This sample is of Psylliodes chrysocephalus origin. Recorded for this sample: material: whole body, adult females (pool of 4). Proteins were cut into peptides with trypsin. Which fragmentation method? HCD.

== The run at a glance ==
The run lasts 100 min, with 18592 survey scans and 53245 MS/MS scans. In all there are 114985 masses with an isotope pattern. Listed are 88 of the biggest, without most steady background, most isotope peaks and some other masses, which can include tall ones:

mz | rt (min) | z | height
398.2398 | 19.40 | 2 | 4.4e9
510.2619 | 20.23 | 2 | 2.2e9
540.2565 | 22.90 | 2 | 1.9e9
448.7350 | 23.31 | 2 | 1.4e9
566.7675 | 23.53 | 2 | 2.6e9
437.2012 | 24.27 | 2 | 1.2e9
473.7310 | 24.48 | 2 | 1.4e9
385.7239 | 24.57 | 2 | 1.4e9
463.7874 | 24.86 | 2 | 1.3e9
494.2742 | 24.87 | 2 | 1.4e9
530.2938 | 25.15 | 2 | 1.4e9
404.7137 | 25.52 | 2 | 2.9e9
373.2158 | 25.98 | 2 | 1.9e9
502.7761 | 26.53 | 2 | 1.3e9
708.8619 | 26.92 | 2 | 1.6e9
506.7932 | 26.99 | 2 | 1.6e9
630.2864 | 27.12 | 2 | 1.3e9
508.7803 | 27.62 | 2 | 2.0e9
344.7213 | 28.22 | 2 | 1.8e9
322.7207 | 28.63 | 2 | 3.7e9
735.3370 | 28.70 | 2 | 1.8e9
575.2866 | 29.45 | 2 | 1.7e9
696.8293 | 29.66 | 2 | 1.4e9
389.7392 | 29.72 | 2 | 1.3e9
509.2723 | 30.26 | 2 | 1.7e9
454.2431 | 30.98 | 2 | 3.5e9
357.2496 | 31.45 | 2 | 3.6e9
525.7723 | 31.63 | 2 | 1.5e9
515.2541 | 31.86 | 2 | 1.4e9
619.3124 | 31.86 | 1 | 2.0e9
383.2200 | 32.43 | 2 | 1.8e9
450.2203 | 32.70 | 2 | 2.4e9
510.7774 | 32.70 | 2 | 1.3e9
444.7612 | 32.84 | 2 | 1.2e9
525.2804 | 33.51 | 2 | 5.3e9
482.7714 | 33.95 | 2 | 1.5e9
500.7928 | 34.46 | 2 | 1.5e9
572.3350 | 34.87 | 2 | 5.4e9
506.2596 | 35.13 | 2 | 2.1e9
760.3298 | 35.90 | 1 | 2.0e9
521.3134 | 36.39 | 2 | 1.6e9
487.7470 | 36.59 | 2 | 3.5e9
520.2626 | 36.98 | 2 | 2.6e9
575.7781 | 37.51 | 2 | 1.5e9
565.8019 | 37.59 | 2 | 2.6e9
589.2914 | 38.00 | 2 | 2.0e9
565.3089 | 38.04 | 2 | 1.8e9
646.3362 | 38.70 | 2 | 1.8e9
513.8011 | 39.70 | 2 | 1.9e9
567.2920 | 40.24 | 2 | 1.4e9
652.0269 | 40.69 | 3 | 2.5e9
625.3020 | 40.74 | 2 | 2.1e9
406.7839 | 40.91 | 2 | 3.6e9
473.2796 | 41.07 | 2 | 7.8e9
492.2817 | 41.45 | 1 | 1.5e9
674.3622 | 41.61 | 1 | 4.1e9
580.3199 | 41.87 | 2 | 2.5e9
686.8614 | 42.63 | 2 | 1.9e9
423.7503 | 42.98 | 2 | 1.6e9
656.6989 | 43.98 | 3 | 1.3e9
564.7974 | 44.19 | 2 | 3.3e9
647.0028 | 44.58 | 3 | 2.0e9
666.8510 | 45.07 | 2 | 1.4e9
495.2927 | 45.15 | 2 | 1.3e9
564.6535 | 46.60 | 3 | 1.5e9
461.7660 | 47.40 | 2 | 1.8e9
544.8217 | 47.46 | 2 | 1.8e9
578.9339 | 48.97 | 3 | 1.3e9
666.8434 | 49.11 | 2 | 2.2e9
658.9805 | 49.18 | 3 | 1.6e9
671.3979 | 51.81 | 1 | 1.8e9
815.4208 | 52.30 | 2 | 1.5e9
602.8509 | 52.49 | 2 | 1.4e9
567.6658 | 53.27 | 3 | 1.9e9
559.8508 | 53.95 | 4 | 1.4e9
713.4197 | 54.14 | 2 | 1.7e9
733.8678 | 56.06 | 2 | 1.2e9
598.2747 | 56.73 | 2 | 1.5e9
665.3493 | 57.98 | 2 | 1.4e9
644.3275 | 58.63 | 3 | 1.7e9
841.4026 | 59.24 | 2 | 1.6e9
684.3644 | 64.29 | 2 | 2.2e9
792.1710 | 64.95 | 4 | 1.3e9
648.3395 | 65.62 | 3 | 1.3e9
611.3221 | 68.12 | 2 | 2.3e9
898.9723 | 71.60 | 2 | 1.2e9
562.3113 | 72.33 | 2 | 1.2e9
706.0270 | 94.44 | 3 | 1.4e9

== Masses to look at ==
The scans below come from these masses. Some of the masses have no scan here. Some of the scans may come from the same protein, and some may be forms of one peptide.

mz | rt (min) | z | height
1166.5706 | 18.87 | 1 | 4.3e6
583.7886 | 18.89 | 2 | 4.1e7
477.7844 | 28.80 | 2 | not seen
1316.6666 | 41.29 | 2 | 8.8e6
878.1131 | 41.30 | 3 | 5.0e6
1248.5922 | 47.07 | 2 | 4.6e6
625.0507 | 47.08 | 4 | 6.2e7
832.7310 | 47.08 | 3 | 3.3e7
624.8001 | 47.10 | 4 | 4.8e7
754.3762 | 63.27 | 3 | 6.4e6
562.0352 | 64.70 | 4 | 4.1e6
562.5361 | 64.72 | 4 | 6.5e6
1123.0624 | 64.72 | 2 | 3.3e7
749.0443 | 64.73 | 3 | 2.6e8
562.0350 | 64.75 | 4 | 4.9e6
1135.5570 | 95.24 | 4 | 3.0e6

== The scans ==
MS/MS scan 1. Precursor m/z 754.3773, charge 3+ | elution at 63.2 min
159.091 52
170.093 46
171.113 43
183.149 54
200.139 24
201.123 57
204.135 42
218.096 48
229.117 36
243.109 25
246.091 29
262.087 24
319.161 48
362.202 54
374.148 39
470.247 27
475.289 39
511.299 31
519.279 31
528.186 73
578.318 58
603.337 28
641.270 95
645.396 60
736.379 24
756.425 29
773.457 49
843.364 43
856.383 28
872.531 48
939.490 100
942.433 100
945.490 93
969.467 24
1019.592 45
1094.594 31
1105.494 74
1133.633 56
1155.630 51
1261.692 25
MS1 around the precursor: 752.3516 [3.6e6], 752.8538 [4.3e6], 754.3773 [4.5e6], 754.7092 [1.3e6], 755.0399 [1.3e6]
Assignment: YDAGDHLAVYPINDIELVDK as its M+1 isotope (probable, 90%)
From: NADPH--cytochrome P450 reductase (PSYICH_LOCUS1634, A0A9P0CGC0)
Peak assignments:
* 942.43 = b9
* 945.49 = y8
* 1105.49 = b10
* 578.32 = y10++
* 1155.63 = y10
* 843.36 = b8
* 603.34 = y5

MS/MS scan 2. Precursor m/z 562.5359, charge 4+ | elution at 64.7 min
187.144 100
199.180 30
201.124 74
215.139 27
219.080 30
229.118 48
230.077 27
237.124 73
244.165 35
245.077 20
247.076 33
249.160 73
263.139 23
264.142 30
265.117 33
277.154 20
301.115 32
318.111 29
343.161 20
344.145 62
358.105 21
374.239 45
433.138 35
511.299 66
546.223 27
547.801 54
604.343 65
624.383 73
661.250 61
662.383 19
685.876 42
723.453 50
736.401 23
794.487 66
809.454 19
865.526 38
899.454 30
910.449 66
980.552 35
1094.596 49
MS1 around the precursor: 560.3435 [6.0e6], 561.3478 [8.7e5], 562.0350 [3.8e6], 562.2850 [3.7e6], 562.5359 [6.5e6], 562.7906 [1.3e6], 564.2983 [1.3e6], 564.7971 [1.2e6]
Assignment: VEDMADLTYLNDAAVLHNLK as its M+2 isotope (secure, 99%)
From: a variant or close relative of Myosin heavy chain, muscle (PSYICH_LOCUS1747, A0A9P0CBR1)
Peak assignments:
* 187.14 = internal LT-CO
* 201.12 = a2
* 237.12 = internal TY-CO
* 624.38 = y5
* 249.16 = internal YL-CO
* 511.30 = y4
* 794.49 = y7
* 604.34 = y11++
* 344.15 = b3
* 661.25 = b6
* 547.80 = y10++
* 723.45 = y6
* 1094.60 = y10
* 229.12 = b2
* 374.24 = y3
* 685.88 = y12++
* 865.53 = y8
* 433.14 = internal DMAD
* 980.55 = y9
* 265.12 = internal TY
* 247.08 = internal DM
* 301.12 = internal NDA
* 219.08 = internal DM-CO
* 318.11 = internal DMA
* 546.22 = b5
* 230.08 = internal ND
* 215.14 = internal LT
* 736.40 = y13++
* 245.08 = internal ED
* 277.15 = internal YL
* 343.16 = internal LND

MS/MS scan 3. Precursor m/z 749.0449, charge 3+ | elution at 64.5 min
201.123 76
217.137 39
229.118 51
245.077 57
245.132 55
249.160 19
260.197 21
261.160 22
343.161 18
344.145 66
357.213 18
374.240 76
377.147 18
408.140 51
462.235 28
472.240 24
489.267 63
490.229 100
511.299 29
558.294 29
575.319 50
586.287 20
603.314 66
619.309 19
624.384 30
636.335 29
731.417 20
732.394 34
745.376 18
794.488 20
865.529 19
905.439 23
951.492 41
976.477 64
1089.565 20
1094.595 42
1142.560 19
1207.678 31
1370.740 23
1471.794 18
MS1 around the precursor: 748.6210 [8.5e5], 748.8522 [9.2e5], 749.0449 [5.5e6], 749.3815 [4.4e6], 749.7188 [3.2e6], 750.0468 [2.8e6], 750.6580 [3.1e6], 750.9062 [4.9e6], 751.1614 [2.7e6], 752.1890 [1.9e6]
Assignment: VEDMADLTYLNDAAVLHNLK (secure, 99%)
From: a variant or close relative of Myosin heavy chain, muscle (PSYICH_LOCUS1747, A0A9P0CBR1)
Peak assignments:
* 201.12 = a2
* 374.24 = y3
* 344.15 = b3
* 229.12 = b2
* 1094.60 = y10
* 951.49 = y17++
* 1207.68 = y11
* 624.38 = y5
* 511.30 = y4
* 1370.74 = y12
* 260.20 = y2
* 794.49 = y7
* 865.53 = y8
* 1471.79 = y13
* 343.16 = internal LND
* 357.21 = y3-NH3

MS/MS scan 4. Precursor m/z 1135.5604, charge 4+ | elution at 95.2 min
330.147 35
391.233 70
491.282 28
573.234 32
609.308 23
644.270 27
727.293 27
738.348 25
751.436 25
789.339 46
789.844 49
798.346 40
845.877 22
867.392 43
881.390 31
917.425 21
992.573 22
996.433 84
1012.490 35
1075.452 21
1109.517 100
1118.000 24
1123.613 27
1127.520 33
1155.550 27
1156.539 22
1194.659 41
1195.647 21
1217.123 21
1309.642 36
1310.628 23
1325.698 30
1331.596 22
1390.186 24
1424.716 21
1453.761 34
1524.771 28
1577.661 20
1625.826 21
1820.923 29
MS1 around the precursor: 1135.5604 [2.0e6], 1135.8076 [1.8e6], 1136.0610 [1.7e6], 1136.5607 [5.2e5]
Assignment: EGIHWEFIDFGMDLAAC(cam)IELIEKPMGILSILEEESMFPK as its M+1 isotope (probable, 90%)
From: a variant or close relative of Myosin heavy chain, muscle (PSYICH_LOCUS1747, A0A9P0CBR1)
Peak assignments:
* 1109.52 = y9
* 996.43 = y8
* 391.23 = y3
* 789.84 = b13++ M+1
* 789.34 = b13++
* 867.39 = y7
* 1309.64 = y11
* 1012.49 = b8
* 1127.52 = b9
* 881.39 = b15++
* 1820.92 = y16
* 738.35 = y6
* 1118.00 = b19++
* 609.31 = y5
* 1310.63 = b34+++
* 1331.60 = b11
* 845.88 = b14++
* 1217.12 = y21++
* 1424.72 = y25++
* 1577.66 = b13

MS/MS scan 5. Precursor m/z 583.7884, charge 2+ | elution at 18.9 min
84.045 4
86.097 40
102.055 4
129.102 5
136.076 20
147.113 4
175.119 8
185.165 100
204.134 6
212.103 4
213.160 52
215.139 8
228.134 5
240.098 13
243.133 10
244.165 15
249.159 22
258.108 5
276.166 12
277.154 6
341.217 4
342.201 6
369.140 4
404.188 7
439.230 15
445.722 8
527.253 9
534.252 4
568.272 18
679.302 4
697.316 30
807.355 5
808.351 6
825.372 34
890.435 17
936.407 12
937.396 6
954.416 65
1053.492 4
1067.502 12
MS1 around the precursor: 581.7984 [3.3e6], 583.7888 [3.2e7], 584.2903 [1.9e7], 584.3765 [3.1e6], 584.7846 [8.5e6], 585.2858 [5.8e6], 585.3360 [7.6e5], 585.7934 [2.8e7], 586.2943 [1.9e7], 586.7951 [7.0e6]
Assignment: VLEQEEYTR (secure, 99%)
From: a variant or close relative of Myosin heavy chain, muscle (PSYICH_LOCUS1747, A0A9P0CBR1)
Peak assignments:
* 185.17 = a2
* 954.42 = y7
* 213.16 = b2
* 86.10 = Imm-L/I
* 825.37 = y6
* 697.32 = y5
* 136.08 = Imm-Y
* 568.27 = y4
* 439.23 = y3
* 240.10 = internal EQ-H2O
* 936.41 = y7-H2O
* 276.17 = y2
* 1067.50 = y8
* 243.13 = internal LE
* 215.14 = internal LE-CO
* 175.12 = y1
* 404.19 = y6-H2O++
* 808.35 = y6-NH3
* 937.40 = y7-NH3
* 342.20 = b3
* 258.11 = internal EQ
* 807.36 = y6-H2O
* 84.05 = Imm-E-H2O
* 102.06 = Imm-E
* 534.25 = y8++
* 679.30 = y5-H2O

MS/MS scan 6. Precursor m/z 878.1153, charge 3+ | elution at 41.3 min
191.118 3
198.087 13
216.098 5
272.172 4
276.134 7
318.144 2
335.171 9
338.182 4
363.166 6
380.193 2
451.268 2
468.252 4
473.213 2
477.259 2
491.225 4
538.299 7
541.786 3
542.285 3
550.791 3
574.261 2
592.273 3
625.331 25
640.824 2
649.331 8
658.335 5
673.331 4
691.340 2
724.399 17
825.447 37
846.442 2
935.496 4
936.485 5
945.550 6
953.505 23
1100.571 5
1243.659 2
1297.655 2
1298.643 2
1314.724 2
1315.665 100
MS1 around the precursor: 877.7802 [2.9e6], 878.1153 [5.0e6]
Assignment: GSAFQTVSSLYREQLNN(deam)LMTTLR as its M+2 isotope (uncertain, 40%) or GSAFQTVSSLYREQLN(deam)NLMTTLR as its M+2 isotope (outside chance, 30%) or GSAFQTVSSLYREQ(deam)LNNLMTTLR as its M+2 isotope (outside chance, 20%) or something unlisted (outside chance, 10%)
From: a variant or close relative of Myosin heavy chain, muscle (PSYICH_LOCUS1747, A0A9P0CBR1)
Peak assignments, assuming the first:
* 1315.67 = y11-H2O
* 198.09 = b3-H2O
* 335.17 = a4
* 649.33 = b12++
* 276.13 = internal FQ
* 363.17 = b4
* 216.10 = b3
* 658.34 = y11-H2O++
* 491.23 = b5
* 673.33 = b7-H2O
* 592.27 = b6
* 640.82 = b12-NH3++
* 574.26 = b6-H2O
* 691.34 = b7
* 1297.66 = b12
* 473.21 = b5-H2O

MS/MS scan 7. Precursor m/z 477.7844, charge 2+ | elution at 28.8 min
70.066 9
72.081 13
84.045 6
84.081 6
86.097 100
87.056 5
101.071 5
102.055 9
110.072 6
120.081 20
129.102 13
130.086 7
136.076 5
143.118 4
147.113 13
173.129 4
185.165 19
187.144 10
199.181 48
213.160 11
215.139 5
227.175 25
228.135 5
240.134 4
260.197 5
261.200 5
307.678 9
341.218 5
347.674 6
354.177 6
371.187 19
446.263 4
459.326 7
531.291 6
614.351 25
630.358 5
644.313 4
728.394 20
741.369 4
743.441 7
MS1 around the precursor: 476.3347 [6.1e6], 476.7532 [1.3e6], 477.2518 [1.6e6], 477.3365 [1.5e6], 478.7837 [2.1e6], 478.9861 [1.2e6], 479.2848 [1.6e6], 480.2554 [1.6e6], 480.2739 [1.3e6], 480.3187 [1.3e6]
Assignment: ILNPAAVT(fo)K (probable, 85%) or something unlisted (outside chance, 15%)
From: a variant or close relative of Myosin heavy chain, muscle (PSYICH_LOCUS1747, A0A9P0CBR1)
Peak assignments:
* 86.10 = Imm-L/I
* 199.18 = a2
* 227.18 = b2
* 614.35 = y6
* 728.39 = y7
* 147.11 = y1
* 129.10 = y1-H2O
* 72.08 = Imm-V
* 70.07 = Imm-P
* 307.68 = y6++
* 130.09 = y1-NH3
* 84.08 = Imm-K-NH3
* 354.18 = internal NPAA
* 87.06 = Imm-N
* 341.22 = b3
* 228.14 = internal LN
* 240.13 = internal PAA
* 446.26 = y4

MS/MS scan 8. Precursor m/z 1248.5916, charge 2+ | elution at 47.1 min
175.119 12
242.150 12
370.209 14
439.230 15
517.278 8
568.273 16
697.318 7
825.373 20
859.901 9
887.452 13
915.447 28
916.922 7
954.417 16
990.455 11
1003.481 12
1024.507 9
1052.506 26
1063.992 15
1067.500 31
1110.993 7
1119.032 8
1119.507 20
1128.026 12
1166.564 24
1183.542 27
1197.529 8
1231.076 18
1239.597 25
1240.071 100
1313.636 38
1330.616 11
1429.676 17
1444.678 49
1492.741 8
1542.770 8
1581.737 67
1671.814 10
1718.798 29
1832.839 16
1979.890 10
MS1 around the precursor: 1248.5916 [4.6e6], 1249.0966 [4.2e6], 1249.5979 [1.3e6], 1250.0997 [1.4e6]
Compared with scan 5, the neutral mass is about 1329.61 Da heavier. Recurring here: that scan's y1, y3, y4, y5, y6, y7 and y8. Moved by the same mass: scan 5's b2 to 1542.77 (b12 here), b3 to 1671.81 (b13 here).
Assignment: LQQFFNHHMFVLEQEEYTR (secure, 99%)
From: a variant or close relative of Myosin heavy chain, muscle (PSYICH_LOCUS1747, A0A9P0CBR1)
Peak assignments:
* 1240.07 = prec-NH3++
* 1581.74 = y12
* 1444.68 = y11
* 1313.64 = y10
* 1067.50 = y8
* 1718.80 = y13
* 915.45 = b7
* 1183.54 = b9
* 1052.51 = b8
* 1239.60 = prec-H2O++
* 1166.56 = y9
* 1119.51 = y17-NH3++
* 825.37 = y6
* 1429.68 = b11
* 1832.84 = y14
* 954.42 = y7
* 568.27 = y4
* 1063.99 = y16++
* 439.23 = y3
* 370.21 = b3
* 887.45 = a7
* 1128.03 = y17++
* 175.12 = y1
* 242.15 = b2
* 1330.62 = b10
* 990.46 = y15++
* 1671.81 = b13
* 1024.51 = a8
* 859.90 = y13++
* 517.28 = b4
* 1542.77 = b12
* 697.32 = y5
* 916.92 = y14++

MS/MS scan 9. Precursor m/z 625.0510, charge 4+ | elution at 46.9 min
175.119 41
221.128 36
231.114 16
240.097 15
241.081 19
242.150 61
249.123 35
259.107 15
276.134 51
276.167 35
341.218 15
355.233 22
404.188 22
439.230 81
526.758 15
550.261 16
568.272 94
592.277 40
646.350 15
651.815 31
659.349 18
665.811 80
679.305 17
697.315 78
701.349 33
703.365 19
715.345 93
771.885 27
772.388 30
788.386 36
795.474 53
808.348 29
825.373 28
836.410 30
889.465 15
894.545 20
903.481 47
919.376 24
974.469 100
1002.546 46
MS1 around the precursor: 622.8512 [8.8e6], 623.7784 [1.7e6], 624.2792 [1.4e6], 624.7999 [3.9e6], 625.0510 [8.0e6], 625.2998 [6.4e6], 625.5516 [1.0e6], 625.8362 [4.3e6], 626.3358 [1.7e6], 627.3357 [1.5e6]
Assignment: LQQFFNHHMFVLEQEEYTR as its M+1 isotope (secure, 99%)
From: a variant or close relative of Myosin heavy chain, muscle (PSYICH_LOCUS1747, A0A9P0CBR1)
Peak assignments:
* 568.27 = y4
* 715.35 = b11++
* 439.23 = y3
* 665.81 = b10++
* 697.32 = y5
* 242.15 = b2
* 276.13 = internal QF
* 175.12 = y1
* 592.28 = b9++
* 276.17 = y2
* 836.41 = b13++
* 772.39 = b12++ M+1
* 808.35 = y6-NH3
* 825.37 = y6
* 771.89 = b12++
* 404.19 = y6-H2O++
* 679.31 = y5-H2O
* 550.26 = y4-H2O
* 526.76 = b8++

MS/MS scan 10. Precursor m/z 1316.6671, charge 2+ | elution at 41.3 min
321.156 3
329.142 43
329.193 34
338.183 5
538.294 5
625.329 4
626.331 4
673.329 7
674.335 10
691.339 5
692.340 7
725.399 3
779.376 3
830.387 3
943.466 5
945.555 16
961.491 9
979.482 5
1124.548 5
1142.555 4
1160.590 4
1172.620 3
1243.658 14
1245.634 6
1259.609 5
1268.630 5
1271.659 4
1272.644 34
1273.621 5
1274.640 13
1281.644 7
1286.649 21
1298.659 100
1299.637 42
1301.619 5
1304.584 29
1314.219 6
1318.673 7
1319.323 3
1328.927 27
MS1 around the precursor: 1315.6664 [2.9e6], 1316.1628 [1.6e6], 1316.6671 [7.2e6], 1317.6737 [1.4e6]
Assignment: GSAFQTVSSLYREQLN(deam)NLMTTLR as its M+2 isotope (outside chance, 20%) or GSAFQTVSSLYREQLNN(deam)LMTTLR as its M+2 isotope (outside chance, 20%) or GSAFQTVSSLYREQ(deam)LNNLMTTLR as its M+2 isotope (outside chance, 15%) or something unlisted (uncertain, 45%)
From: a variant or close relative of Myosin heavy chain, muscle (PSYICH_LOCUS1747, A0A9P0CBR1), if the peptide is right
Peak assignments, assuming the first:
* 1243.66 = y21++
* 674.34 = b7-H2O M+1
* 961.49 = y16-H2O++
* 692.34 = b7 M+1
* 673.33 = b7-H2O
* 691.34 = b7
* 1124.55 = b11-NH3

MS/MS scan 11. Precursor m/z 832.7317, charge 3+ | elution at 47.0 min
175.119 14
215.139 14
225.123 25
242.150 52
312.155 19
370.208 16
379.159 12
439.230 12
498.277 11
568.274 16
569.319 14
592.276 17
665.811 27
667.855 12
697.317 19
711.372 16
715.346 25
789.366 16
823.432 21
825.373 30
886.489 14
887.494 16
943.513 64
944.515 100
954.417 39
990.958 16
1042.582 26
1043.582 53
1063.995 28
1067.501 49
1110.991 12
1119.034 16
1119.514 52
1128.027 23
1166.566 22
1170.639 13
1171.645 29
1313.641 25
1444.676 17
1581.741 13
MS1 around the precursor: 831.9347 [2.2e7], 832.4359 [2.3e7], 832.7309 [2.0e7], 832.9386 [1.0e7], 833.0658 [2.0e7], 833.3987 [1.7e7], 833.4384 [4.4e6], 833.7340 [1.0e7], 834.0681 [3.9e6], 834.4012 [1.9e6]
Same neutral mass as scan 8, at another charge and at about the same time. The peaks in common include scan 8's y7, y8, y9, y10, y11, y12, y16++ and y17++.
Assignment: LQQFFNHHMFVLEQEEYTR (secure, 99%)
From: a variant or close relative of Myosin heavy chain, muscle (PSYICH_LOCUS1747, A0A9P0CBR1)
Peak assignments:
* 242.15 = b2
* 1119.51 = y17-NH3++
* 1067.50 = y8
* 954.42 = y7
* 825.37 = y6
* 1064.00 = y16++
* 665.81 = b10++
* 715.35 = b11++
* 1313.64 = y10
* 225.12 = b2-NH3
* 1128.03 = y17++
* 1166.57 = y9
* 697.32 = y5
* 592.28 = b9++
* 1444.68 = y11
* 568.27 = y4
* 370.21 = b3
* 175.12 = y1
* 1581.74 = y12
* 439.23 = y3
Likely interfering peptide: ELSYQVGGFIASHVR, charge 2, m/z 831.93; its peaks: y4 498.28, y5 569.32, y8 886.49, y9 943.51, y10 1042.58, y11 1170.64

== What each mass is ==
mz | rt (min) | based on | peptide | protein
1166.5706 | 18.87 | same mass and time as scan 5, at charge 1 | VLEQEEYTR | a variant or close relative of Myosin heavy chain, muscle (A0A9P0CBR1)
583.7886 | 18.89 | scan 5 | VLEQEEYTR | a variant or close relative of Myosin heavy chain, muscle (A0A9P0CBR1)
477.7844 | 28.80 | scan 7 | ILNPAAVT(fo)K | a variant or close relative of Myosin heavy chain, muscle (A0A9P0CBR1)
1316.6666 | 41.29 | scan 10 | GSAFQTVSSLYREQLN(deam)NLMTTLR as its M+2 isotope (only a guess) | a variant or close relative of Myosin heavy chain, muscle (A0A9P0CBR1), if the peptide is right
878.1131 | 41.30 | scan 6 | GSAFQTVSSLYREQLNN(deam)LMTTLR as its M+2 isotope (uncertain) | a variant or close relative of Myosin heavy chain, muscle (A0A9P0CBR1)
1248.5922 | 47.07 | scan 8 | LQQFFNHHMFVLEQEEYTR | a variant or close relative of Myosin heavy chain, muscle (A0A9P0CBR1)
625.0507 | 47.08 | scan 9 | LQQFFNHHMFVLEQEEYTR as its M+1 isotope | a variant or close relative of Myosin heavy chain, muscle (A0A9P0CBR1)
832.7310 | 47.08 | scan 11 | LQQFFNHHMFVLEQEEYTR | a variant or close relative of Myosin heavy chain, muscle (A0A9P0CBR1)
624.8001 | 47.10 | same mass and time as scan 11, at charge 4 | LQQFFNHHMFVLEQEEYTR | a variant or close relative of Myosin heavy chain, muscle (A0A9P0CBR1)
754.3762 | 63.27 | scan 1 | YDAGDHLAVYPINDIELVDK as its M+1 isotope | NADPH--cytochrome P450 reductase (A0A9P0CGC0)
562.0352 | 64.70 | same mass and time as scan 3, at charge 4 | VEDMADLTYLNDAAVLHNLK | a variant or close relative of Myosin heavy chain, muscle (A0A9P0CBR1)
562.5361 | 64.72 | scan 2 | VEDMADLTYLNDAAVLHNLK as its M+2 isotope | a variant or close relative of Myosin heavy chain, muscle (A0A9P0CBR1)
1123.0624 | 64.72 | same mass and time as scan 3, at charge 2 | VEDMADLTYLNDAAVLHNLK | a variant or close relative of Myosin heavy chain, muscle (A0A9P0CBR1)
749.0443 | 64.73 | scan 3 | VEDMADLTYLNDAAVLHNLK | a variant or close relative of Myosin heavy chain, muscle (A0A9P0CBR1)
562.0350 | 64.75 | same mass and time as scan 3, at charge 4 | VEDMADLTYLNDAAVLHNLK | a variant or close relative of Myosin heavy chain, muscle (A0A9P0CBR1)
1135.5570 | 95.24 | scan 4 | EGIHWEFIDFGMDLAAC(cam)IELIEKPMGILSILEEESMFPK as its M+1 isotope | a variant or close relative of Myosin heavy chain, muscle (A0A9P0CBR1)

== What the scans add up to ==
- Scans 2, 3, 4, 5, 6, 7, 8, 9 and 11: 6 peptides of Myosin heavy chain, muscle (PSYICH_LOCUS1747, A0A9P0CBR1) or of its close relatives. Scan 10 may belong here too.